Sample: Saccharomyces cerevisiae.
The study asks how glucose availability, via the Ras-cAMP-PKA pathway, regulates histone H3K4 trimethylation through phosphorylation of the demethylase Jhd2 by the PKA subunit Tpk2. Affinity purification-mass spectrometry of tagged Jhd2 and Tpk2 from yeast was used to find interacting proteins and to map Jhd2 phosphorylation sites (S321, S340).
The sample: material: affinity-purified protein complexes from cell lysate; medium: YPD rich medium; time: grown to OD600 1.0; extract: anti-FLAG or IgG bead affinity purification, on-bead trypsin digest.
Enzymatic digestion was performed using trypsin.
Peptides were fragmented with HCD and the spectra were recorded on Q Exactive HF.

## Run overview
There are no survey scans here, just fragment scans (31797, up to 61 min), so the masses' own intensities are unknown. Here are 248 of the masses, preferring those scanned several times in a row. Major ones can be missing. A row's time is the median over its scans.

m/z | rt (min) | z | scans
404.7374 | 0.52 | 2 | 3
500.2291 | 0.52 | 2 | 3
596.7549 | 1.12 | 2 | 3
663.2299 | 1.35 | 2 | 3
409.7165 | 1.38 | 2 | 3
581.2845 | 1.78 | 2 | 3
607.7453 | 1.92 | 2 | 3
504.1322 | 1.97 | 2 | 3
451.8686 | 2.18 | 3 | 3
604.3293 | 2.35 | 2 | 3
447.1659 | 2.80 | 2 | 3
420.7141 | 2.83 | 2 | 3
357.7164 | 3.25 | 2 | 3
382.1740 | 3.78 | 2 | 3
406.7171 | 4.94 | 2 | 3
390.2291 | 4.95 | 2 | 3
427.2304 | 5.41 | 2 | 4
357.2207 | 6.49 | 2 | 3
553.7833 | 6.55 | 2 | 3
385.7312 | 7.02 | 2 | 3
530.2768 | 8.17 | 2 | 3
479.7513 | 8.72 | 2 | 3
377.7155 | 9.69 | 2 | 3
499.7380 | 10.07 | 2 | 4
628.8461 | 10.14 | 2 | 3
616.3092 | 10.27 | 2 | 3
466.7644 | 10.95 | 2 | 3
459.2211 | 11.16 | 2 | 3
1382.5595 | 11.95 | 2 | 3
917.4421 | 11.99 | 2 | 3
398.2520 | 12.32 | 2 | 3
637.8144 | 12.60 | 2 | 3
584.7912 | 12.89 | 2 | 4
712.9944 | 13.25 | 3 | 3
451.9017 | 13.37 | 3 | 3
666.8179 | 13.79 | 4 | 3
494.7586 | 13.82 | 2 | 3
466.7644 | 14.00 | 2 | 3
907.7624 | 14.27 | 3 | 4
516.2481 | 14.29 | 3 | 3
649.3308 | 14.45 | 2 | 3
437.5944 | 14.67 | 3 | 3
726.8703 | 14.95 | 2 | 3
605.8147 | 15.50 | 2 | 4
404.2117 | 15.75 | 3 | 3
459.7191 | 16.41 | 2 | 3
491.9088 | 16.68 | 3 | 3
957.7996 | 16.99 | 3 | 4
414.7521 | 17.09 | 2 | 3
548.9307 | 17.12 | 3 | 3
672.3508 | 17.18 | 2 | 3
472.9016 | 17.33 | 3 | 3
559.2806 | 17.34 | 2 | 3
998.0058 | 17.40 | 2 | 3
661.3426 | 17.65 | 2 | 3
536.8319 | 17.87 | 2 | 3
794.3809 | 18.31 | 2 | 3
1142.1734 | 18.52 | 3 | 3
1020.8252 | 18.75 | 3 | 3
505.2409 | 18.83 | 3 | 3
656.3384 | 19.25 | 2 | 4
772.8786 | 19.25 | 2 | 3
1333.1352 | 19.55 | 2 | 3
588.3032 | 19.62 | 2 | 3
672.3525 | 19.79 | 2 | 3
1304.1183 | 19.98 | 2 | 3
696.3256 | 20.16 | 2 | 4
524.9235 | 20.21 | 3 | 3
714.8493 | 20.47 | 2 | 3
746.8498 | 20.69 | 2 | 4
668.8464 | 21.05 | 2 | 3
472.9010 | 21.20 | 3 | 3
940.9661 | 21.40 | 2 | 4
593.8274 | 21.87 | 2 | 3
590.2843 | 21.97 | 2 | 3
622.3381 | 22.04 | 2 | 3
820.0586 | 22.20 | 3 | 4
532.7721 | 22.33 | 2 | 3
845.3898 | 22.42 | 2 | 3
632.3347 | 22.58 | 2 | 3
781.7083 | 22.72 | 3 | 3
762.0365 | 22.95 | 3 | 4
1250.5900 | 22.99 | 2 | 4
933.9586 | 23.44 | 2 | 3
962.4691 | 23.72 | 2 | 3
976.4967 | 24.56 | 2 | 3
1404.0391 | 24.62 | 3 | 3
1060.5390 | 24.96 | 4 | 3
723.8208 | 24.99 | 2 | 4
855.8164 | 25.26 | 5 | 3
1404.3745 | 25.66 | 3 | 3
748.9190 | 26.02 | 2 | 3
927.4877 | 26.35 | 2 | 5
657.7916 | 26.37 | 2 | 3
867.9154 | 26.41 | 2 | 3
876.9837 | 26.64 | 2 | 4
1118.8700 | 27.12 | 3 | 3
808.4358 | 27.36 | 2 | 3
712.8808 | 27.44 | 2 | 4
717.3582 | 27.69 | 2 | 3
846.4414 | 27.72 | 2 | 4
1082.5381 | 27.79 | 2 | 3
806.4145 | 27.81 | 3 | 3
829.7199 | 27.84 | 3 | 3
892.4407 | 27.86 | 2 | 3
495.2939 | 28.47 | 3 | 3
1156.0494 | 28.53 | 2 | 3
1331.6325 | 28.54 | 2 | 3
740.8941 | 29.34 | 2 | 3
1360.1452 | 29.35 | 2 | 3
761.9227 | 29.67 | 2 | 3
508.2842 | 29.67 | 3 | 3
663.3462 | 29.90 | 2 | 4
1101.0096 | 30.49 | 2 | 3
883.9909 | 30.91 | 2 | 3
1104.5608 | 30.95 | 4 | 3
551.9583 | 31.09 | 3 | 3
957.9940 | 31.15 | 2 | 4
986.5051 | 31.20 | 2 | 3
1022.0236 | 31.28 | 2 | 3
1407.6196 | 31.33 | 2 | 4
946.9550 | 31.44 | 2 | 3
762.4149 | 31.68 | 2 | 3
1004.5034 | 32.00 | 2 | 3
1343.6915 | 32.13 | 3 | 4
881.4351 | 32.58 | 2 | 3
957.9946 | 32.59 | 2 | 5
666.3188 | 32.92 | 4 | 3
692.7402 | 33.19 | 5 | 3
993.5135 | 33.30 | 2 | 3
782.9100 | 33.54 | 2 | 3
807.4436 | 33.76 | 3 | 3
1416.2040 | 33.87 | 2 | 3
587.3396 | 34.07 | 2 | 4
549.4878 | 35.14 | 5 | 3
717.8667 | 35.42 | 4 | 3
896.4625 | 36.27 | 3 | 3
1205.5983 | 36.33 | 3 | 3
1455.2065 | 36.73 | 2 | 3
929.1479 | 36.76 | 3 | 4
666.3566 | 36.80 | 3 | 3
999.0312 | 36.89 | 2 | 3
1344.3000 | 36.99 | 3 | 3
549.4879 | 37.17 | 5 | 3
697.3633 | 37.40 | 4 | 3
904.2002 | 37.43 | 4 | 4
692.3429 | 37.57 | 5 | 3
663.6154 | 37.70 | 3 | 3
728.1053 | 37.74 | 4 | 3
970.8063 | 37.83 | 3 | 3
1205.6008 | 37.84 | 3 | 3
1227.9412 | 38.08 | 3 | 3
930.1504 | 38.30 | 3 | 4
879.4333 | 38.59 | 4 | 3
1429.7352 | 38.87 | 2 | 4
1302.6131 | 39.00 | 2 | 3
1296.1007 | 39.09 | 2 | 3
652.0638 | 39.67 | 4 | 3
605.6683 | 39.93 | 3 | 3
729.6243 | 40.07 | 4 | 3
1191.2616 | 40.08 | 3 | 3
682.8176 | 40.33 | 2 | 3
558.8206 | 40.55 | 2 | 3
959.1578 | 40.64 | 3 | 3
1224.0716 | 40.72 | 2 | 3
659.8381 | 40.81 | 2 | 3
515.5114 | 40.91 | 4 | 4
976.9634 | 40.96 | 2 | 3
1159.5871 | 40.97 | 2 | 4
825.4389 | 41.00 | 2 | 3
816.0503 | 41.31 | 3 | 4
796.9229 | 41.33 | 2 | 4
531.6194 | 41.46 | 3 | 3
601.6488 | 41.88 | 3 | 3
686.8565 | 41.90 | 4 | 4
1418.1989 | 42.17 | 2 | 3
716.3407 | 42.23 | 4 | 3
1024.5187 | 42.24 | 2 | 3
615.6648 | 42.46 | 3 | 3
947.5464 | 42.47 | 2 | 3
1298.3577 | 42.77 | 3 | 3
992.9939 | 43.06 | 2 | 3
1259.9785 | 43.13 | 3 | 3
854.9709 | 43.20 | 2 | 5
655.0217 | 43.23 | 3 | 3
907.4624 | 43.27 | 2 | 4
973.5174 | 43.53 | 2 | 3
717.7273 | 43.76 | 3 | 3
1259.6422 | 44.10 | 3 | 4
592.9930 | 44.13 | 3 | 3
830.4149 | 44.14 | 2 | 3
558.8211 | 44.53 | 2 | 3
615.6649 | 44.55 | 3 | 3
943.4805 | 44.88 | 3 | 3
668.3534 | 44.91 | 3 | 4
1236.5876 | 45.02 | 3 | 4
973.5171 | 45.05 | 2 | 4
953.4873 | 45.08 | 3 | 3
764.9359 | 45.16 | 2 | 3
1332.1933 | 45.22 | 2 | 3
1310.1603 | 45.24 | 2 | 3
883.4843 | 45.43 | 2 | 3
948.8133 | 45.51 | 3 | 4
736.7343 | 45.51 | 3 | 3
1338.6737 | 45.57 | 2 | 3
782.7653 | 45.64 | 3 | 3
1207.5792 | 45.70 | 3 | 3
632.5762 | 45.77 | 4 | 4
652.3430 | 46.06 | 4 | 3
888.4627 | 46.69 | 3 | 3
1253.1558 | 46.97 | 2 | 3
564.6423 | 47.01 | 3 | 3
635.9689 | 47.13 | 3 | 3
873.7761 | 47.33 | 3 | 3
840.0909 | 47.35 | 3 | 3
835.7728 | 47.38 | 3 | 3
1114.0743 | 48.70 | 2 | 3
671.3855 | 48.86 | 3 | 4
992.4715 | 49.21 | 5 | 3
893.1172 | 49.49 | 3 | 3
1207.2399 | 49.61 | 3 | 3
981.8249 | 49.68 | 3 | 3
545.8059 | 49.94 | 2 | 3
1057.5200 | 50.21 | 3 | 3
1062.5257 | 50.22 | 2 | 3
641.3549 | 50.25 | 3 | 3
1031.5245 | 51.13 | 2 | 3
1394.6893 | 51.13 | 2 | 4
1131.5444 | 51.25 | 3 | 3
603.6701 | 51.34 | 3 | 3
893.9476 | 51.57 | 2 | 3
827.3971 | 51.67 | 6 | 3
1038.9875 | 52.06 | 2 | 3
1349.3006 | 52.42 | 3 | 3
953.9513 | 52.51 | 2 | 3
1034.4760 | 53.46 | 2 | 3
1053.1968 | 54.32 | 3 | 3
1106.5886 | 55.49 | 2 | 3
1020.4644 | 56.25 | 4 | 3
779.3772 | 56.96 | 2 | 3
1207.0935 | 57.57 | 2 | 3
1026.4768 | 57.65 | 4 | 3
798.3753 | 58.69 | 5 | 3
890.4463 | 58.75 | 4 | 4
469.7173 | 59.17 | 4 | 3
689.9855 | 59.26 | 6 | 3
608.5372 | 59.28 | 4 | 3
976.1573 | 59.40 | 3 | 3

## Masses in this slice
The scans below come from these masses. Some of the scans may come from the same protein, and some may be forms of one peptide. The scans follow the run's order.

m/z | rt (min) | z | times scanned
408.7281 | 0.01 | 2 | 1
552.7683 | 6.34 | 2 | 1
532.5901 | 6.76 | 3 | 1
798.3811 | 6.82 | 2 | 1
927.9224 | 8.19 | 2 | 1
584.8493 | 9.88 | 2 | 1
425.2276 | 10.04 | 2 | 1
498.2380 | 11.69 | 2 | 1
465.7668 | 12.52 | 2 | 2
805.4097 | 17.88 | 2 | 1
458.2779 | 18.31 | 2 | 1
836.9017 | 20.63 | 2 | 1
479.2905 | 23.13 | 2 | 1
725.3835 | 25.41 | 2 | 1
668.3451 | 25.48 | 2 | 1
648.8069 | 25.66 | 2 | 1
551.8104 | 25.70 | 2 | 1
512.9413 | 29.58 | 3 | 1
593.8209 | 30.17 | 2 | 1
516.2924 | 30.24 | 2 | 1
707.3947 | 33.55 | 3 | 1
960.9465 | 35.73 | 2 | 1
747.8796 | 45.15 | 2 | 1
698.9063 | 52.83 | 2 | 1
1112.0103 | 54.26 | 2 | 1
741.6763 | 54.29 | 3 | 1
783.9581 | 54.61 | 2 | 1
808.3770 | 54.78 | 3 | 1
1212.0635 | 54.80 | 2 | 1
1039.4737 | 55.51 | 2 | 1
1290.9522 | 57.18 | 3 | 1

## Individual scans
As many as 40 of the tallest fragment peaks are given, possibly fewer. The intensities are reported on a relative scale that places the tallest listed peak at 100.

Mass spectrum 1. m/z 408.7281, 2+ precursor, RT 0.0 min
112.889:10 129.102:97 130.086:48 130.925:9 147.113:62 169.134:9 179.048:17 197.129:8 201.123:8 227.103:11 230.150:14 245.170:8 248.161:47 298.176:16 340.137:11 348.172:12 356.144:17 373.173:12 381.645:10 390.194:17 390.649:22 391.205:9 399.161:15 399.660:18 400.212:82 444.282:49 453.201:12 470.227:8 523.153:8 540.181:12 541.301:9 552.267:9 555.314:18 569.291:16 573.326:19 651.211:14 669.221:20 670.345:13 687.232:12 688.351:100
Peaks accounted for: 147.113: y1 +K | 248.161: y2 +T | 444.282: y4 +PV | 573.326: y5 +E | 688.351: y6 +D | 373.173: b3 +KDE | 470.227: b4 +P | 569.291: b5 +V | 670.345: b6 +T | 129.102: y1-H2O | 130.086: y1-NH3 | 230.150: y2-H2O | 555.314: y5-H2O | 227.103: b2-NH3 | 356.144: b3-NH3 | 453.201: b4-NH3 | 552.267: b5-NH3 | 541.301: a5 | 400.212: parent-NH3²⁺ | 169.134: int. PV-CO | 197.129: int. PV | 201.123: int. VT | 298.176: int. PVT
Sequences that fit:
- KDEPVTK | 99%
Protein: Dihydroxyacetone kinase 1 (DAK1, P54838)

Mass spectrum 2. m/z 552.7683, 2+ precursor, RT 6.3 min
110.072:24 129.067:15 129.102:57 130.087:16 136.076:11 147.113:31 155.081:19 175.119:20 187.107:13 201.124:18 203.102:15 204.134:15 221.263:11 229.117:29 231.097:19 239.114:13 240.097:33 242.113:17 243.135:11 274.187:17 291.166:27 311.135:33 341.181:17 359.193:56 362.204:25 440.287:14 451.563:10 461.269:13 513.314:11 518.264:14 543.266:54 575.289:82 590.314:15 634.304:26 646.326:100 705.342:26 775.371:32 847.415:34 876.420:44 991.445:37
Peaks accounted for: 175.119: y1 +R | 518.264: y5 | 575.289: y6 +G | 646.326: y7 +A | 775.371: y8 +E | 876.420: y9 +T | 991.445: y10 +D | 229.117: b2 +ID | 201.124: a2
Sequences that fit:
- IDTEAGGSQAR | 99%
Protein: Protein transport protein SEC23 (SEC23, P15303)

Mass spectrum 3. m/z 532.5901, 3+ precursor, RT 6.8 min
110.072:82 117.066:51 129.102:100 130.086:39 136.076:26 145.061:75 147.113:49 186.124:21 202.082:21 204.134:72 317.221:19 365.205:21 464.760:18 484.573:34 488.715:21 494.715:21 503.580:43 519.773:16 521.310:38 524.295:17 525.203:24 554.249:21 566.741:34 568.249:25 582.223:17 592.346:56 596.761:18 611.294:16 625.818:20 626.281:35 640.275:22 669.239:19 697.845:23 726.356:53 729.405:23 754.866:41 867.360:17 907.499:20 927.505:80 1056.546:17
Peaks accounted for: 147.113: y1 +K | 204.134: y2 +G | 317.221: y3 +I | 521.310: y5 +GF | 592.346: y6 +A | 729.405: y7 +H | 365.205: y7²⁺ | 927.505: y9 +PT | 1056.546: y10 +E | 625.818: y12²⁺ +GH | 697.845: y14²⁺ +GS | 726.356: y15²⁺ +G | 484.573: y15³⁺ | 754.866: y16²⁺ +G | 503.580: y16³⁺ | 145.061: b2 +SG | 202.082: b3 +G | 867.360: b10 | 566.741: b13²⁺ +HAG | 640.275: b14²⁺ +F | 129.102: y1-H2O | 130.086: y1-NH3 | 186.124: y2-H2O | 519.773: y10-H2O²⁺ | 117.066: a2 | 611.294: int. PTHAGF | 110.072: H immonium
Sequences that fit:
- SGGGSGHEPTHAGFIGK | 99%
Protein: Dihydroxyacetone kinase 1 (DAK1, P54838)

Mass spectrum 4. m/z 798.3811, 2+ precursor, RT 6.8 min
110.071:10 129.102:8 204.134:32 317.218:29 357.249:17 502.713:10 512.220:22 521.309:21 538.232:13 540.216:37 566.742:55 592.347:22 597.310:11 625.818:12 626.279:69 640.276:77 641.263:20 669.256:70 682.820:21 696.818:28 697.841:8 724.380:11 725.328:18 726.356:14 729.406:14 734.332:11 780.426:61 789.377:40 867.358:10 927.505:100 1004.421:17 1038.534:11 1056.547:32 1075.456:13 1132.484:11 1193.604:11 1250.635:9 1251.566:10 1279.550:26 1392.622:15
The same neutral mass as scan 3, at another charge and at about the same time. The peaks in common include scan 3's y5, y6, y7, y9, y10, y12²⁺, y14²⁺ and y15²⁺.
Peaks accounted for: 204.134: y2 +GK | 317.218: y3 +I | 521.309: y5 +GF | 592.347: y6 +A | 729.406: y7 +H | 927.505: y9 +PT | 1056.547: y10 +E | 1193.604: y11 +H | 597.310: y11²⁺ | 1250.635: y12 +G | 625.818: y12²⁺ | 697.841: y14²⁺ +GS | 726.356: y15²⁺ +G | 540.216: b7 | 669.256: b8 +E | 867.358: b10 +PT | 1004.421: b11 +H | 502.713: b11²⁺ | 1075.456: b12 +A | 538.232: b12²⁺ | 1132.484: b13 +G | 566.742: b13²⁺ | 1279.550: b14 +F | 640.276: b14²⁺ | 1392.622: b15 +I | 696.818: b15²⁺ | 725.328: b16²⁺ +G | 129.102: y1-H2O | 1038.534: y10-H2O | 512.220: a7 | 641.263: a8 | 789.377: parent-H2O²⁺ | 110.071: H immonium
Sequences that fit:
- SGGGSGHEPTHAGFIGK | 99%
Protein: Dihydroxyacetone kinase 1 (DAK1, P54838)

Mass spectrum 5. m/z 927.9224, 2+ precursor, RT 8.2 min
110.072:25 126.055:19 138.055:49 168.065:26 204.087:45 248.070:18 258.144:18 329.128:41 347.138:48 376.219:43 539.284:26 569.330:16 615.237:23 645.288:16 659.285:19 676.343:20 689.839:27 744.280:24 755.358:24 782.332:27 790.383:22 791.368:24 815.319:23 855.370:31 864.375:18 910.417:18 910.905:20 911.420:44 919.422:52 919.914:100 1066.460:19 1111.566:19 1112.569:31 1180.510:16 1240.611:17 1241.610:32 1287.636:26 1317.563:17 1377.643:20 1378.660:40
Peaks accounted for: 376.219: y3 +TQK | 539.284: y4 +Y | 676.343: y5 +H | 790.383: y6 +N | 1111.566: y9 +ALH | 1240.611: y10 +E | 248.070: b2 +C(cam)S | 347.138: b3 +V | 615.237: b5 +MH | 744.280: b6 +E | 815.319: b7 +A | 258.144: y2-NH3 | 910.417: y7-NH3 | 329.128: b3-H2O | 782.332: b13-NH3²⁺ | 110.072: H immonium
Sequences that fit:
- C(cam)SVMHEALHNHYTQK | 99%

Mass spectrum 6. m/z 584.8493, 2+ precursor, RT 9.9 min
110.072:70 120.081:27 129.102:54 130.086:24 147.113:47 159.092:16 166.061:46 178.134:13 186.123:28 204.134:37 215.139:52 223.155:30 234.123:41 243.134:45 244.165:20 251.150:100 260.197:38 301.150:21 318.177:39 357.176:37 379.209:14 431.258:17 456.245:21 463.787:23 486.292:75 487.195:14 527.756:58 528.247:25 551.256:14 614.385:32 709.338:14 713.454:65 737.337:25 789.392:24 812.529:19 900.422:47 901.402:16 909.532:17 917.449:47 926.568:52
Peaks accounted for: 147.113: y1 +K | 260.197: y2 +I | 486.292: y4 +PE | 614.385: y5 +K | 713.454: y6 +V | 812.529: y7 +V | 926.568: y8 +N | 463.787: y8²⁺ | 243.134: b2 +LE | 357.176: b3 +N | 456.245: b4 +V | 129.102: y1-H2O | 130.086: y1-NH3 | 909.532: y8-NH3 | 215.139: a2
Sequences that fit:
- LENVVKPEIK | 99%
Protein: ATP synthase subunit 5, mitochondrial (ATP5, P09457)

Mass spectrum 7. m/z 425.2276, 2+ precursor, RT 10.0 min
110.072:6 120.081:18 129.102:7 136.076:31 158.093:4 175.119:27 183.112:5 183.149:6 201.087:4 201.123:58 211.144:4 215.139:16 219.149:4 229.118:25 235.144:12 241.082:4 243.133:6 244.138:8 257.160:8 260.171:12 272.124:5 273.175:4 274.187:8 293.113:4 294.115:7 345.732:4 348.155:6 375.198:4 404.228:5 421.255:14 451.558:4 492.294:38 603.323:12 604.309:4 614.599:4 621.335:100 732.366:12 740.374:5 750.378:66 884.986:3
Peaks accounted for: 175.119: y1 +R | 274.187: y2 +V | 421.255: y3 +F | 492.294: y4 +A | 621.335: y5 +E | 750.378: y6 +E | 229.118: b2 +VE | 158.093: y1-NH3 | 257.160: y2-NH3 | 404.228: y3-NH3 | 603.323: y5-H2O | 604.309: y5-NH3 | 732.366: y6-H2O | 201.123: a2 | 201.087: int. EA | 348.155: int. EAF | 120.081: F immonium
Sequences that fit:
- VEEAFVR | 99%
Protein: Valine--tRNA ligase, mitochondrial (VAS1, P07806)

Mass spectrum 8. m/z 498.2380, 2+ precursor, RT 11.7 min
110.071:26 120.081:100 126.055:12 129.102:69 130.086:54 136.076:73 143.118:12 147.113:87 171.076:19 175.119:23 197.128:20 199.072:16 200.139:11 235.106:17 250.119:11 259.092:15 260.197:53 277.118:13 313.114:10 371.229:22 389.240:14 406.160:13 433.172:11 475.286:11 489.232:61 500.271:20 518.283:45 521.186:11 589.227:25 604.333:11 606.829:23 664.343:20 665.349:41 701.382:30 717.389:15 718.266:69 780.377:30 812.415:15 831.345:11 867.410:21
Peaks accounted for: 147.113: y1 +K | 260.197: y2 +I | 389.240: y3 +E | 518.283: y4 +E | 665.349: y5 +F | 780.377: y6 +D | 867.410: y7 +S | 129.102: y1-H2O | 130.086: y1-NH3 | 371.229: y3-H2O | 500.271: y4-H2O | 199.072: b2-NH3 | 313.114: b3-H2O | 589.227: b5-H2O | 718.266: b6-H2O | 831.345: b7-H2O | 489.232: parent-H2O²⁺ | 259.092: int. EE | 277.118: int. FE | 406.160: int. FEE | 521.186: int. DFEE | 120.081: F immonium
Sequences that fit:
- QSDFEEIK | 99%
Protein: Dihydroxyacetone kinase 1 (DAK1, P54838)

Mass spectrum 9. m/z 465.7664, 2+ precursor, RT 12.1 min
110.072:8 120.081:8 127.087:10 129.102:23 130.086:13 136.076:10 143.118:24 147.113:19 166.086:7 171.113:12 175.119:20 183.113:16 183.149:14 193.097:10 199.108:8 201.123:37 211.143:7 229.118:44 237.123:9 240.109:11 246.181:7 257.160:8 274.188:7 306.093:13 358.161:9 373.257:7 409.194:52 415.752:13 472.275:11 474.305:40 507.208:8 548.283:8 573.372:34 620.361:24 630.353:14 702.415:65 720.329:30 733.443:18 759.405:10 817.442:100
Peaks accounted for: 175.119: y1 +R | 274.188: y2 +V | 373.257: y3 +V | 474.305: y4 +T | 573.372: y5 +V | 702.415: y6 +E | 817.442: y7 +D | 229.118: b2 +ID | 358.161: b3 +E | 257.160: y2-NH3 | 201.123: a2
Sequences that fit:
- IDEVTVVR | 99%
Protein: Valine--tRNA ligase, mitochondrial (VAS1, P07806)

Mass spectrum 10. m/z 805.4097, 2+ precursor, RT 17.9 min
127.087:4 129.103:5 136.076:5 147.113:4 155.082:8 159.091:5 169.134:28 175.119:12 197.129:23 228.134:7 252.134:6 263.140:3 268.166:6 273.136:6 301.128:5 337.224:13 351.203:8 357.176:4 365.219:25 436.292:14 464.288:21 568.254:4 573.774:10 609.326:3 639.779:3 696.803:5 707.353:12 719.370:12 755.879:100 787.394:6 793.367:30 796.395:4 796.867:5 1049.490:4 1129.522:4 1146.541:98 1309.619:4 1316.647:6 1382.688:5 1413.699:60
Peaks accounted for: 175.119: y1 +R | 719.370: y6 | 1049.490: y9 +TND | 1146.541: y10 +P | 573.774: y10²⁺ | 1316.647: y12 +GI | 1413.699: y13 +P | 707.353: y13²⁺ | 755.879: y14²⁺ +P | 197.129: b2 +VP | 351.203: b4 +PG | 464.288: b5 +I | 1129.522: y10-NH3 | 169.134: a2 | 436.292: a5 | 127.087: int. PG-CO | 155.082: int. PG | 228.134: int. NL | 252.134: int. PPG | 268.166: int. PGI | 357.176: int. NLE | 365.219: int. PPGI
Sequences that fit:
- VPPGIPTNDTSNLER | 99%
Protein: Myosin tail region-interacting protein MTI1 (BBC1, P47068)

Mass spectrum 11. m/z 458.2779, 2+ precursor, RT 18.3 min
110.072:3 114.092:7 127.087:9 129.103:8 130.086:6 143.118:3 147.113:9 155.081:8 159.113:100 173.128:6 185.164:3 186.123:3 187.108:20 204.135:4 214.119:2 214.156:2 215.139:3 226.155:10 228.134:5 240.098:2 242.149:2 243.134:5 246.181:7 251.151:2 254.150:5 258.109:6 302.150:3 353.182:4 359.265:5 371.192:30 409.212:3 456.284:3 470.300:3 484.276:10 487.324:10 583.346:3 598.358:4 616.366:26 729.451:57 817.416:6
Peaks accounted for: 147.113: y1 +K | 246.181: y2 +V | 359.265: y3 +I | 487.324: y4 +Q | 616.366: y5 +E | 729.451: y6 +I | 187.108: b2 +SV | 129.103: y1-H2O | 130.086: y1-NH3 | 470.300: y4-NH3 | 598.358: y5-H2O | 159.113: a2 | 214.156: int. QI-CO | 215.139: int. IE-CO | 240.098: int. EQ-H2O | 242.149: int. QI | 243.134: int. IE | 258.109: int. EQ | 353.182: int. IEQ-H2O | 371.192: int. IEQ | 484.276: int. IEQI
Sequences that fit:
- SVIEQIVK | 99%
Protein: Small ribosomal subunit protein uS15 (RPS13, P05756)

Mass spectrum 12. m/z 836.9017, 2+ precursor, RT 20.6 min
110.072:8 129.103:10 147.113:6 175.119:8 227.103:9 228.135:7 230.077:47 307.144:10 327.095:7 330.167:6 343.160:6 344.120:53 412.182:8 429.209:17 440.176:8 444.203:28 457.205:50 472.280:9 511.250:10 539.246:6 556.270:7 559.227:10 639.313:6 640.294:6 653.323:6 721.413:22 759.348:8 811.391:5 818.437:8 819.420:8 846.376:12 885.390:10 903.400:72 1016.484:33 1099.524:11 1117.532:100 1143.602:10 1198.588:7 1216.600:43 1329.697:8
Peaks accounted for: 147.113: y1 +K | 307.144: y2 +C(cam) | 444.203: y3 +H | 559.227: y4 +D | 759.348: y6 +SL | 846.376: y7 +S | 903.400: y8 +G | 1016.484: y9 +I | 1117.532: y10 +T | 1216.600: y11 +V | 230.077: b2 +ND | 344.120: b3 +N | 457.205: b4 +L | 556.270: b5 +V | 129.103: y1-H2O | 885.390: y8-H2O | 1099.524: y10-H2O | 1198.588: y11-H2O | 327.095: b3-NH3 | 440.176: b4-NH3 | 539.246: b5-NH3 | 639.313: b6-H2O | 640.294: b6-NH3 | 429.209: a4 | 228.135: int. NL | 343.160: int. DNL | 110.072: H immonium
Sequences that fit:
- NDNLVTIGSSLDHC(cam)K | 99%
Protein: Dihydroxyacetone kinase 1 (DAK1, P54838)

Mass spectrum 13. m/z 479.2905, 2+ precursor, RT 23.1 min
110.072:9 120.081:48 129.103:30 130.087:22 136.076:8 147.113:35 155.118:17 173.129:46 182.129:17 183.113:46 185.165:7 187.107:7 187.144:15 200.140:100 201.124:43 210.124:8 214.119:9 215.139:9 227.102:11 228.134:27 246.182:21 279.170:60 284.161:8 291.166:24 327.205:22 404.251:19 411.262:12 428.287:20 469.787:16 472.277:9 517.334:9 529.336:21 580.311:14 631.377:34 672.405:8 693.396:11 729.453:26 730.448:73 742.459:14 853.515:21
Peaks accounted for: 147.113: y1 +K | 291.166: y3 +GS | 404.251: y4 +I | 517.334: y5 +L | 631.377: y6 +N | 730.448: y7 +V | 228.134: b2 +NL | 327.205: b3 +V | 129.103: y1-H2O | 130.087: y1-NH3 | 210.124: b2-H2O | 200.140: a2
Sequences that fit:
- NLVNLIGSK | 99%
Protein: Citrate synthase, peroxisomal (CIT2, P08679)

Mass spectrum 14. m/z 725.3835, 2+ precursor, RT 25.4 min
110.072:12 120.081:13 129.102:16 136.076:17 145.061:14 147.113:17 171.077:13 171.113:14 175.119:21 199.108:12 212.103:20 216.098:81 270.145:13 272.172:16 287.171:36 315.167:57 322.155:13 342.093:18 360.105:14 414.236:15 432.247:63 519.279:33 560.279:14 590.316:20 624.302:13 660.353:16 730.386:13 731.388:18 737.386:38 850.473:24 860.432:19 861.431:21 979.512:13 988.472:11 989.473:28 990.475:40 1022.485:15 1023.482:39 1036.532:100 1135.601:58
Peaks accounted for: 147.113: y1 +K | 432.247: y4 +PST | 519.279: y5 +S | 590.316: y6 +A | 737.386: y7 +F | 850.473: y8 +I | 979.512: y9 +E | 1036.532: y10 +G | 1135.601: y11 +V | 145.061: b2 +SG | 216.098: b3 +A | 315.167: b4 +V | 414.236: b5 +V | 129.102: y1-H2O | 287.171: a4 | 171.113: int. AV | 120.081: F immonium
Sequences that fit:
- SGAVVGEIFASPSTK | 99%
Protein: Dihydroxyacetone kinase 1 (DAK1, P54838)

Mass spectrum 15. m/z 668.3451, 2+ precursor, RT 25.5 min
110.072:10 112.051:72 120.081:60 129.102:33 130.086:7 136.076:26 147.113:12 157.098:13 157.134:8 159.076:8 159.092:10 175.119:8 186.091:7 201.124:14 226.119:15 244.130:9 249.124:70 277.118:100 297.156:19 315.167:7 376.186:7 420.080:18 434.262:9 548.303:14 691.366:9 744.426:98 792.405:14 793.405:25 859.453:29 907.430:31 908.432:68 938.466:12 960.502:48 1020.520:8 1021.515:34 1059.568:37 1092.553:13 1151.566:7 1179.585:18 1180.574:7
Peaks accounted for: 147.113: y1 +K | 434.262: y4 +SSL | 548.303: y5 +N | 744.426: y7 +PV | 859.453: y8 +D | 960.502: y9 +T | 1059.568: y10 +V | 277.118: b2 +FE | 376.186: b3 +V | 129.102: y1-H2O | 130.086: y1-NH3 | 249.124: a2 | 201.124: int. VT | 120.081: F immonium
Sequences that fit:
- FEVTDPVNSSLK | 99%
Protein: Dihydroxyacetone kinase 1 (DAK1, P54838)

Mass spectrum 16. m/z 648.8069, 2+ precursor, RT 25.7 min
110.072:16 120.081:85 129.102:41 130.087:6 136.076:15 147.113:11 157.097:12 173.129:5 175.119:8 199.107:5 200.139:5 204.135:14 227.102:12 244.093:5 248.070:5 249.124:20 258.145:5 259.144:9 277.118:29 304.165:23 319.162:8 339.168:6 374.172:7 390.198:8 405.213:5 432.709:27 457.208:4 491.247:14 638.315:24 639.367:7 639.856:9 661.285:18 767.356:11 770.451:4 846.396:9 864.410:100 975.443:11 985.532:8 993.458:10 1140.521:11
Peaks accounted for: 147.113: y1 +K | 204.135: y2 +G | 319.162: y3 +D | 390.198: y4 +A | 491.247: y5 +T | 638.315: y6 +F | 767.356: y7 +E | 864.410: y8 +P | 432.709: y8²⁺ | 993.458: y9 +E | 1140.521: y10 +F | 157.097: b2 +GV | 304.165: b3 +F | 130.087: y1-NH3 | 846.396: y8-H2O | 975.443: y9-H2O | 129.102: a2 | 199.107: int. EP-CO | 227.102: int. EP | 244.093: int. ADG | 249.124: int. FT | 277.118: int. FE | 374.172: int. FEP | 661.285: int. PEFTAD | 120.081: F immonium
Sequences that fit:
- GVFEPEFTADGK | 99%
Protein: Valine--tRNA ligase, mitochondrial (VAS1, P07806)

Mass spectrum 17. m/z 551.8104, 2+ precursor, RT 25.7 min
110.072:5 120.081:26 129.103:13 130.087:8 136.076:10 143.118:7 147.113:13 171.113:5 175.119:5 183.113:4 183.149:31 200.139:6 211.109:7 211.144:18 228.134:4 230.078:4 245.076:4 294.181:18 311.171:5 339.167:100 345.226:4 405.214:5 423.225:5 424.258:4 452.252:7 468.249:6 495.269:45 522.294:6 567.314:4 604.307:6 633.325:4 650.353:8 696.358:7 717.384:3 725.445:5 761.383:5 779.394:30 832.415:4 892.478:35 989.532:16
Peaks accounted for: 147.113: y1 +K | 294.181: y2 +F | 423.225: y3 +E | 522.294: y4 +V | 650.353: y5 +Q | 779.394: y6 +E | 892.478: y7 +L | 989.532: y8 +P | 495.269: y8²⁺ | 211.144: b2 +LP | 129.103: y1-H2O | 130.087: y1-NH3 | 405.214: y3-H2O | 633.325: y5-NH3 | 761.383: y6-H2O | 183.149: a2 | 200.139: int. QV-CO | 228.134: int. QV | 468.249: int. PLEQ | 567.314: int. PLEQV | 696.358: int. PLEQVE | 120.081: F immonium
Sequences that fit:
- LPLEQVEFK | 99%
Protein: Protein transport protein SEC23 (SEC23, P15303)

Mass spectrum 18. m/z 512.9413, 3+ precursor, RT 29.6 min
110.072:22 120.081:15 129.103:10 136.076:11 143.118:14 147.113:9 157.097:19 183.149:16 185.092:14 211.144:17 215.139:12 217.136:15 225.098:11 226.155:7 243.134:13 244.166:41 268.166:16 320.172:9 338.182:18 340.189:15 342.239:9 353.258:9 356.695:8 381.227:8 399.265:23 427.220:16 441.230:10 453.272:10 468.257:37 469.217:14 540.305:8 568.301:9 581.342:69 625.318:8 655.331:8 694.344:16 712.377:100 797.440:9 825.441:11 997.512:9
Peaks accounted for: 147.113: y1 +K | 244.166: y2 +P | 381.227: y3 +H | 468.257: y4 +S | 581.342: y5 +L | 712.377: y6 +M | 356.695: y6²⁺ | 997.512: y9 +DGI | 185.092: b2 +SP | 427.220: b4 +IE | 540.305: b5 +L | 655.331: b6 +D | 825.441: b8 +GI | 129.103: y1-H2O | 226.155: y2-H2O | 694.344: b7-H2O | 157.097: a2 | 797.440: a8 | 183.149: int. PI-CO | 211.144: int. PI | 215.139: int. IE-CO | 225.098: int. SH | 243.134: int. IE | 320.172: int. LSH-H2O | 338.182: int. LSH | 340.189: int. PIE | 453.272: int. PIEL | 568.301: int. PIELD | 625.318: int. PIELDG | 110.072: H immonium
Sequences that fit:
- SPIELDGIMLSHPK | 99%
Protein: Oxalate--CoA ligase (PCS60, P38137)

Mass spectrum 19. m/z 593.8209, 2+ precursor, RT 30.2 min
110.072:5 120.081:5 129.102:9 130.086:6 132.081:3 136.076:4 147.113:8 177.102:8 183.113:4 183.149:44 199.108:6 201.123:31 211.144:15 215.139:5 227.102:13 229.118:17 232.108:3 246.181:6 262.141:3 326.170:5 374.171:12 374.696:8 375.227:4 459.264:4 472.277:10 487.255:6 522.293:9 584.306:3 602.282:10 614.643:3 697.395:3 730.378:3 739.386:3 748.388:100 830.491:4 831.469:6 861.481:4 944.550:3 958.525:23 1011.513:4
Peaks accounted for: 147.113: y1 +K | 262.141: y2 +D | 375.227: y3 +I | 522.293: y4 +F | 748.388: y6 +PE | 374.696: y6²⁺ | 861.481: y7 +I | 958.525: y8 +P | 229.118: b2 +VE | 326.170: b3 +P | 129.102: y1-H2O | 130.086: y1-NH3 | 730.378: y6-H2O | 201.123: a2 | 183.149: int. PI-CO | 199.108: int. EP-CO | 211.144: int. PI | 227.102: int. EP | 374.171: int. PEF | 487.255: int. IPEF | 584.306: int. PIPEF | 602.282: int. PEFID | 697.395: int. PIPEFI | 120.081: F immonium
Sequences that fit:
- VEPIPEFIDK | 99%
Protein: Valine--tRNA ligase, mitochondrial (VAS1, P07806)

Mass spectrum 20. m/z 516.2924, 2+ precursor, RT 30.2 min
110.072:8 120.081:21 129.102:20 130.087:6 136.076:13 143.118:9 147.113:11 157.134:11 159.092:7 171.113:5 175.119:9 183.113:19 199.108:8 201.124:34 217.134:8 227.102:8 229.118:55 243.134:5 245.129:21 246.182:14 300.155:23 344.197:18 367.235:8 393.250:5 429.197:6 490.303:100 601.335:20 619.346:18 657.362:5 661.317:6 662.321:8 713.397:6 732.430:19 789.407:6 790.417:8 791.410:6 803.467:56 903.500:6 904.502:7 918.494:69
Peaks accounted for: 147.113: y1 +K | 246.182: y2 +V | 393.250: y3 +F | 490.303: y4 +P | 619.346: y5 +E | 732.430: y6 +L | 803.467: y7 +A | 918.494: y8 +D | 229.118: b2 +ID | 300.155: b3 +A | 129.102: y1-H2O | 130.087: y1-NH3 | 601.335: y5-H2O | 201.124: a2 | 199.108: int. EP-CO | 217.134: int. PF-CO | 227.102: int. EP | 243.134: int. LE | 245.129: int. PF | 344.197: int. PFV | 429.197: int. DALE | 120.081: F immonium
Sequences that fit:
- IDALEPFVK | 99%
Protein: Dihydroxyacetone kinase 1 (DAK1, P54838)

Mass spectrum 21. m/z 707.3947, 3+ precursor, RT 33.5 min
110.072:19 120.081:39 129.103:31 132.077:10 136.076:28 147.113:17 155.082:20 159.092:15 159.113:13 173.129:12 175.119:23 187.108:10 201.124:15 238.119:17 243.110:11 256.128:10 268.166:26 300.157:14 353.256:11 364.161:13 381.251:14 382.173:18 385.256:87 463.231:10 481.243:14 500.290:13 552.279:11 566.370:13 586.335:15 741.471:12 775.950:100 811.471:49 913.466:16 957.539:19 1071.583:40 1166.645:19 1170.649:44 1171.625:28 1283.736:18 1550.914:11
Peaks accounted for: 175.119: y1 +R | 385.256: y3 +PL | 500.290: y4 +D | 741.471: y6 +LK | 957.539: y8 +SE | 1071.583: y9 +N | 1170.649: y10 +V | 1283.736: y11 +I | 775.950: y14²⁺ +PGL | 811.471: y15²⁺ +A | 382.173: b5-H2O | 481.243: b6-H2O | 552.279: b7-H2O | 155.082: int. GP | 173.129: int. TV-CO | 201.124: int. TV | 238.119: int. PGT-H2O | 256.128: int. PGT | 268.166: int. VAP | 381.251: int. PGLI
Sequences that fit:
- SGPGTVAPGLIVNSELKDPLR | 99%
Protein: Protein transport protein SEC23 (SEC23, P15303)

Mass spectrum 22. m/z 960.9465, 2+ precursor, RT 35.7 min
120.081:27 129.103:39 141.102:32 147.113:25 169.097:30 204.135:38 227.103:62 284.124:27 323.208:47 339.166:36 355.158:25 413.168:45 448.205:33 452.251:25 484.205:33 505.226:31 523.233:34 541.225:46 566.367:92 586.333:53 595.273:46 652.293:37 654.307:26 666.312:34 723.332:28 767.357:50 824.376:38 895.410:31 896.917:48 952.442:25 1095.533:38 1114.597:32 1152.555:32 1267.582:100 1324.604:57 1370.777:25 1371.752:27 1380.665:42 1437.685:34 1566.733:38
Peaks accounted for: 147.113: y1 +K | 204.135: y2 +G | 448.205: y4 +DE | 595.273: y5 +F | 666.312: y6 +A | 767.357: y7 +T | 895.410: y8 +Q | 1095.533: y10 +SL | 1267.582: y12 +GD | 1380.665: y13 +L | 1566.733: y15 +GE | 896.917: y17²⁺ +PE | 355.158: b3 +(cam)-APE | 541.225: b5 +GE | 654.307: b6 +L | 129.103: y1-H2O | 227.103: int. PE | 284.124: int. PEG | 413.168: int. PEGE | 120.081: F immonium
Sequences that fit:
- (cam)-APEGELGDSLQTAFDEGK | 35%
- APE(cam)GELGDSLQTAFDEGK | 25%
- APEGELGDSLQTAFDE(cam)GK | 5%
The site of the modification is ambiguous.
Protein: Eukaryotic translation initiation factor 5A-1 (HYP2, P23301), if the peptide is right

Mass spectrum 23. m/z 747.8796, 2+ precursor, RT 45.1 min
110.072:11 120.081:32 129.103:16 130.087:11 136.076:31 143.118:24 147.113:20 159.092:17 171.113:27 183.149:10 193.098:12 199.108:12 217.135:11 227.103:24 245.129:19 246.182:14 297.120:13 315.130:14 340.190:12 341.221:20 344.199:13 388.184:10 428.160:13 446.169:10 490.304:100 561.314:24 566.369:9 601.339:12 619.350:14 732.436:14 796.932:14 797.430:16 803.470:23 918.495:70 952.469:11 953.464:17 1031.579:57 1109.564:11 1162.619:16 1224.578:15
Compared with scan 20, the neutral mass is about 463.17 Da heavier. Shared peaks include scan 20's y1, y2, y4, y5, y6, y7 and y8.
Peaks accounted for: 147.113: y1 +K | 246.182: y2 +V | 490.304: y4 +PF | 619.350: y5 +E | 732.436: y6 +L | 803.470: y7 +A | 918.495: y8 +D | 1031.579: y9 +I | 1162.619: y10 +M | 129.103: y1-H2O | 130.087: y1-NH3 | 601.339: y5-H2O | 315.130: b4-H2O | 446.169: b5-H2O | 199.108: int. EP-CO | 217.135: int. PF-CO | 227.103: int. EP | 245.129: int. PF | 340.190: int. LEP | 344.199: int. PFV | 120.081: F immonium
Sequences that fit:
- GSSTMIDALEPFVK | 99%
Protein: Dihydroxyacetone kinase 1 (DAK1, P54838)

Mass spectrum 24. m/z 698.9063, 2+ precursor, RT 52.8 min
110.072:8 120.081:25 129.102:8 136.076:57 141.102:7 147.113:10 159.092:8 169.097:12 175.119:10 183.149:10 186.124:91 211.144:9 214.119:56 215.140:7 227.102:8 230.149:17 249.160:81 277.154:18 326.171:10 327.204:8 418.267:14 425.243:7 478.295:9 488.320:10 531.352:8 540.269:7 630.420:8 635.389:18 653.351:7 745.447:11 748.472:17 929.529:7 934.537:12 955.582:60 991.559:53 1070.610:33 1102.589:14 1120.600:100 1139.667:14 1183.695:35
Peaks accounted for: 147.113: y1 +K | 418.267: y4 +TGI | 531.352: y5 +I | 630.420: y6 +V | 745.447: y7 +D | 955.582: y9 +PL | 478.295: y9²⁺ | 1070.610: y10 +D | 1183.695: y11 +I | 214.119: b2 +NV | 327.204: b3 +I | 129.102: y1-H2O | 1120.600: b11-NH3 | 186.124: a2 | 183.149: int. PL-CO | 211.144: int. PL | 215.140: int. IT | 326.171: int. IDP | 425.243: int. VIDP
Sequences that fit:
- NVIDPLDVITGIK | 99%
Protein: Valine--tRNA ligase, mitochondrial (VAS1, P07806)

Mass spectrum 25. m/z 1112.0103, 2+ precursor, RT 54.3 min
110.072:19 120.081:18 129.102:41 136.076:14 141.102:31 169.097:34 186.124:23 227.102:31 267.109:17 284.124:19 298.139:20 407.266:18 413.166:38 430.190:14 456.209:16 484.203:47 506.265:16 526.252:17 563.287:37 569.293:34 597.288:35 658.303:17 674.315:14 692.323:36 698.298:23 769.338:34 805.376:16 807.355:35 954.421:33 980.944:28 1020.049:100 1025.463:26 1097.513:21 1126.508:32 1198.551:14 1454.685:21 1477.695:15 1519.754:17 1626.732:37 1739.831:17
Peaks accounted for: 506.265: y4 | 563.287: y5 +G | 692.323: y6 +E | 807.355: y7 +D | 954.421: y8 +F | 1025.463: y9 +A | 1126.508: y10 +T | 1454.685: y13 +SLQ | 1626.732: y15 +GD | 1739.831: y16 +L | 169.097: b2 +AP | 298.139: b3 +E | 484.203: b5 +GE | 597.288: b6 +L | 769.338: b8 +GD | 1097.513: b11 +SLQ | 1198.551: b12 +T | 980.944: b19²⁺ | 674.315: y6-H2O | 141.102: a2 | 456.209: a5 | 569.293: a6 | 186.124: int. GK | 227.102: int. PE | 284.124: int. PEG | 413.166: int. PEGE | 430.190: int. DEGK | 526.252: int. PEGEL | 120.081: F immonium
Sequences that fit:
- APEGELGDSLQTAFDEGKDLM | 99%
Protein: Eukaryotic translation initiation factor 5A-1 (HYP2, P23301)

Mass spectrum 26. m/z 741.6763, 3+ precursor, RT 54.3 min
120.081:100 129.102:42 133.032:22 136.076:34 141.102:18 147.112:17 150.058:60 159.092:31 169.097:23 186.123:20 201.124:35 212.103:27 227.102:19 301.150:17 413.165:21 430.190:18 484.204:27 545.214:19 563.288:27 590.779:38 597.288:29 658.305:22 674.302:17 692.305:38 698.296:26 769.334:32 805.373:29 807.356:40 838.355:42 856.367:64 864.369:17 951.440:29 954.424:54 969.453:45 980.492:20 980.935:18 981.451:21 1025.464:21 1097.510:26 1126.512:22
Same neutral mass as scan 25, in a different charge state and at about the same time. Shared peaks include scan 25's b8, b11, b19²⁺, y5, y7, y8, y9 and y10.
Peaks accounted for: 150.058: y1 +M | 563.288: y5 | 807.356: y7 +DE | 954.424: y8 +F | 1025.464: y9 +A | 1126.512: y10 +T | 169.097: b2 +AP | 484.204: b5 +EGE | 597.288: b6 +L | 769.334: b8 +GD | 856.367: b9 +S | 969.453: b10 +L | 1097.510: b11 +Q | 980.935: b19²⁺ | 838.355: b9-H2O | 951.440: b10-H2O | 141.102: a2 | 186.123: int. GK | 201.124: int. SL | 227.102: int. PE | 301.150: int. QTA | 413.165: int. PEGE | 430.190: int. DEGK | 120.081: F immonium
Sequences that fit:
- APEGELGDSLQTAFDEGKDLM | 99%
Protein: Eukaryotic translation initiation factor 5A-1 (HYP2, P23301)

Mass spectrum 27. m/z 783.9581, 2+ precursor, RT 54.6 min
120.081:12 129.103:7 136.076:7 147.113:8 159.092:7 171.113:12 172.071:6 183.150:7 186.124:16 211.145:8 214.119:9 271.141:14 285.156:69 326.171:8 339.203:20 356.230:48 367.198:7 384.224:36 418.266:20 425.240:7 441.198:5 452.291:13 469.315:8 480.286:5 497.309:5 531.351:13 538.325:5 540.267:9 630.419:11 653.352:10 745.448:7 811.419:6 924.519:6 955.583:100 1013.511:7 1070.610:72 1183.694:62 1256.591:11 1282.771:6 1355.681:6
Compared with scan 24, the neutral mass is about 170.10 Da heavier. Shared peaks include scan 24's y1, y4, y5, y6, y7, y9, y10 and y11. Moved by the same mass: scan 24's b2 to 384.224 (b4 here), b3 to 497.309 (b5 here).
Peaks accounted for: 147.113: y1 +K | 418.266: y4 +TGI | 531.351: y5 +I | 630.419: y6 +V | 745.448: y7 +D | 955.583: y9 +PL | 1070.610: y10 +D | 1183.694: y11 +I | 1282.771: y12 +V | 171.113: b2 +LG | 285.156: b3 +N | 384.224: b4 +V | 497.309: b5 +I | 129.103: y1-H2O | 367.198: b4-NH3 | 480.286: b5-NH3 | 356.230: a4 | 469.315: a5 | 172.071: int. GN | 183.150: int. PL-CO | 186.124: int. NV-CO | 211.145: int. PL | 214.119: int. NV | 271.141: int. GNV | 326.171: int. IDP | 425.240: int. VIDP | 441.198: int. DPLD | 538.325: int. PLDVI
Sequences that fit:
- LGNVIDPLDVITGIK | 99%
Protein: Valine--tRNA ligase, mitochondrial (VAS1, P07806)

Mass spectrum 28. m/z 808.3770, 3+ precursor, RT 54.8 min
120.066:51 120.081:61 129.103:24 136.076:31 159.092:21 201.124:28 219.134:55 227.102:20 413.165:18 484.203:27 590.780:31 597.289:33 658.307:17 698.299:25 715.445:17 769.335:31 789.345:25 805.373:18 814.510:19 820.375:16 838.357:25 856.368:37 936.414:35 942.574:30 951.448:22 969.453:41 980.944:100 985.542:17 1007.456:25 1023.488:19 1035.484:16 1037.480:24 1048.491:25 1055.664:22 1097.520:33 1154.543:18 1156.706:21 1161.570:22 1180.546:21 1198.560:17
Relative to scan 26, this peptide measures about 200.10 Da heavier. The peaks in common include that scan's b5, b6, b8, b9, b10, b11 and b19²⁺. Shifted by that mass: that scan's y8 to 1154.543 (y10 here).
Peaks accounted for: 120.066: y1 +T | 219.134: y2 +V | 1154.543: y10 | 484.203: b5 | 597.289: b6 +L | 769.335: b8 +GD | 856.368: b9 +S | 969.453: b10 +L | 1097.520: b11 +Q | 1198.560: b12 +T | 980.944: b19²⁺ | 1037.480: b20²⁺ +L | 201.124: y2-H2O | 838.357: b9-H2O | 951.448: b10-H2O | 1180.546: b12-H2O | 227.102: int. PE | 413.165: int. PEGE | 120.081: F immonium
Sequences that fit:
- APEGELGDSLQTAFDEGKDLMVT | 98%
Protein: Eukaryotic translation initiation factor 5A-1 (HYP2, P23301)

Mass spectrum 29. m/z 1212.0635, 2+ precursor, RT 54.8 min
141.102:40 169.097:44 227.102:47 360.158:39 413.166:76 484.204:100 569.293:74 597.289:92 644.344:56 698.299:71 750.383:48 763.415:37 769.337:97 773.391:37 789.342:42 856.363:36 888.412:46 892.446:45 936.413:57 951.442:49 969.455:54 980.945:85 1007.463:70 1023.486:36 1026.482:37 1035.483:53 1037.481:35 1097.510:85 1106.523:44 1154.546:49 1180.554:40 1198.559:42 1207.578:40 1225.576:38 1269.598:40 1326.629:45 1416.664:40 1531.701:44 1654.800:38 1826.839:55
The same neutral mass as scan 28, in a different charge state and at about the same time. Shared peaks include scan 28's b8, b9, b10, b11, b12, b19²⁺, b20²⁺ and y10.
Peaks accounted for: 892.446: y8 | 1007.463: y9 +D | 1154.546: y10 +F | 1225.576: y11 +A | 1326.629: y12 +T | 1654.800: y15 +SLQ | 1826.839: y17 +GD | 169.097: b2 +AP | 484.204: b5 +EGE | 597.289: b6 +L | 769.337: b8 +GD | 856.363: b9 +S | 969.455: b10 +L | 1097.510: b11 +Q | 1198.559: b12 +T | 1269.598: b13 +A | 1416.664: b14 +F | 1531.701: b15 +D | 980.945: b19²⁺ | 1037.481: b20²⁺ +L | 1207.578: y11-H2O | 1026.482: y19-NH3²⁺ | 951.442: b10-H2O | 1180.554: b12-H2O | 141.102: a2 | 569.293: a6 | 227.102: int. PE | 360.158: int. DLM | 413.166: int. PEGE
Sequences that fit:
- APEGELGDSLQTAFDEGKDLMVT | 99%
Protein: Eukaryotic translation initiation factor 5A-1 (HYP2, P23301)

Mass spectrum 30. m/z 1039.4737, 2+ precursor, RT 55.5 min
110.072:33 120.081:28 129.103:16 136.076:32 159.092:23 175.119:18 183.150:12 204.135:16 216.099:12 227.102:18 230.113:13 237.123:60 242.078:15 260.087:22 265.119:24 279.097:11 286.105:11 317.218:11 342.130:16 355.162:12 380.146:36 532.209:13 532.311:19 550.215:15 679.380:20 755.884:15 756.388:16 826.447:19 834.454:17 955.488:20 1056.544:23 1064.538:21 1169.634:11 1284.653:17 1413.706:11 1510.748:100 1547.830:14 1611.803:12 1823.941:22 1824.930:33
Peaks accounted for: 204.135: y2 +GK | 317.218: y3 +I | 532.311: y5 +SQ | 679.380: y6 +F | 826.447: y7 +F | 955.488: y8 +E | 1056.544: y9 +T | 1169.634: y10 +L | 1284.653: y11 +D | 1413.706: y12 +E | 1510.748: y13 +P | 755.884: y13²⁺ | 1611.803: y14 +T | 265.119: b2 +TY | 380.146: b3 +D | 129.103: y1-H2O | 550.215: b5-H2O | 237.123: a2 | 216.099: int. SQ | 227.102: int. PE | 279.097: int. YD | 342.130: int. PED | 120.081: F immonium | 136.076: Y immonium | 756.388: y13²⁺ iso1
Sequences that fit:
- TYDSTPEDLTEFFSQIGK | 90%
Protein: Serine/arginine (SR)-type shuttling mRNA binding protein HRB1 (HRB1, P38922)

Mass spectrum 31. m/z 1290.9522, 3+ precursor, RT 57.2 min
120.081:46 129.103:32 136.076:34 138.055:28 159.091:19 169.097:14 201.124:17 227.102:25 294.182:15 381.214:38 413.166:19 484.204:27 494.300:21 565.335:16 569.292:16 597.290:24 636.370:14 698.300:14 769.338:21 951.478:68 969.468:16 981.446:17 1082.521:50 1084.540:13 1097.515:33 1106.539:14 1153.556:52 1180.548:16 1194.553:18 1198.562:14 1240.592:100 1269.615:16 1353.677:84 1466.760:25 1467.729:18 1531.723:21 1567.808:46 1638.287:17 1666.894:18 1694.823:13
Against scan 29, the neutral mass is about 1447.72 Da heavier. Shared peaks include that scan's b2, b5, b6, b8, b11 and b12.
Peaks accounted for: 294.182: y2 +FK | 381.214: y3 +S | 494.300: y4 +I | 565.335: y5 +A | 636.370: y6 +A | 951.478: y9 +GEE | 1082.521: y10 +M | 1153.556: y11 +A | 1240.592: y12 +S | 1353.677: y13 +I | 1466.760: y14 +I | 1567.808: y15 +T | 169.097: b2 +AP | 484.204: b5 +EGE | 597.290: b6 +L | 769.338: b8 +GD | 1097.515: b11 +SLQ | 1198.562: b12 +T | 129.103: y1-H2O | 1180.548: b12-H2O | 1194.553: b23-NH3²⁺ | 569.292: a6 | 201.124: int. SL | 227.102: int. PE | 413.166: int. PEGE | 120.081: F immonium
Sequences that fit:
- APEGELGDSLQTAFDEGKDLMVTIISAMGEEAAISFK | 90%
Protein: Eukaryotic translation initiation factor 5A-1 (HYP2, P23301)

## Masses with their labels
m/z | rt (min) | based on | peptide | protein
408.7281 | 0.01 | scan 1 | KDEPVTK | DAK1
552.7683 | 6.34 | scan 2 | IDTEAGGSQAR | SEC23
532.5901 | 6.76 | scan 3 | SGGGSGHEPTHAGFIGK | DAK1
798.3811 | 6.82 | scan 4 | SGGGSGHEPTHAGFIGK | DAK1
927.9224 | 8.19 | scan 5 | C(cam)SVMHEALHNHYTQK | -
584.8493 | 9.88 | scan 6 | LENVVKPEIK | ATP5
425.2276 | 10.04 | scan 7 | VEEAFVR | VAS1
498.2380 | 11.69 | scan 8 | QSDFEEIK | DAK1
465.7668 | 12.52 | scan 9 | IDEVTVVR | VAS1
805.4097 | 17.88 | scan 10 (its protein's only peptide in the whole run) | VPPGIPTNDTSNLER | BBC1 (rests on one peptide)
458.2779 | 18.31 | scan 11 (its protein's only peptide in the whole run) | SVIEQIVK | RPS13 (rests on one peptide)
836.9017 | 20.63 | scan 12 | NDNLVTIGSSLDHC(cam)K | DAK1
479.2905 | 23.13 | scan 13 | NLVNLIGSK | CIT2
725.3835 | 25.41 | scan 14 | SGAVVGEIFASPSTK | DAK1
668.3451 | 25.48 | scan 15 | FEVTDPVNSSLK | DAK1
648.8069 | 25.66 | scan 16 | GVFEPEFTADGK | VAS1
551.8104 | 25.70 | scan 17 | LPLEQVEFK | SEC23
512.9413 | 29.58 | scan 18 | SPIELDGIMLSHPK | PCS60
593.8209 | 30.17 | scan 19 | VEPIPEFIDK | VAS1
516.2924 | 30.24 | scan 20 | IDALEPFVK | DAK1
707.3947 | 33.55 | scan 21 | SGPGTVAPGLIVNSELKDPLR | SEC23
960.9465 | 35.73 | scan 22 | (cam)-APEGELGDSLQTAFDEGK (only a guess) | HYP2, if the peptide is right
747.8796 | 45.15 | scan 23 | GSSTMIDALEPFVK | DAK1
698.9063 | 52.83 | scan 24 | NVIDPLDVITGIK | VAS1
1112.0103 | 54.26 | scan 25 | APEGELGDSLQTAFDEGKDLM | HYP2
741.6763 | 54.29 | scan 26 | APEGELGDSLQTAFDEGKDLM | HYP2
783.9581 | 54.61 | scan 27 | LGNVIDPLDVITGIK | VAS1
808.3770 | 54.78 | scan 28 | APEGELGDSLQTAFDEGKDLMVT | HYP2
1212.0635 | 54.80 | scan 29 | APEGELGDSLQTAFDEGKDLMVT | HYP2
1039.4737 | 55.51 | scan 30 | TYDSTPEDLTEFFSQIGK | HRB1
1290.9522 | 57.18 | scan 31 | APEGELGDSLQTAFDEGKDLMVTIISAMGEEAAISFK | HYP2

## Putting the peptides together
- Scans 1, 3, 4, 8, 12, 14, 15, 20 and 23: 8 peptides of Dihydroxyacetone kinase 1 (DAK1, P54838). These scans cover residues 6-17, 48-64, 68-82, 184-198, 331-338, 482-488 and 511-524 of its 584 residues.
- Scans 2, 17 and 21: 3 peptides of Protein transport protein SEC23 (SEC23, P15303). These scans cover residues 229-237, 289-309 and 712-722 of its 768 residues.
- Scans 7, 9, 16, 19, 24 and 27: 6 peptides of Valine--tRNA ligase, mitochondrial (VAS1, P07806). These scans cover residues 119-128, 165-176, 301-307, 708-722 and 999-1006 of its 1104 residues.
- Scans 25, 26, 28, 29 and 31: 3 peptides of Eukaryotic translation initiation factor 5A-1 (HYP2, P23301). These scans cover residues 115-151 of its 157 residues. Scan 22 may belong here too.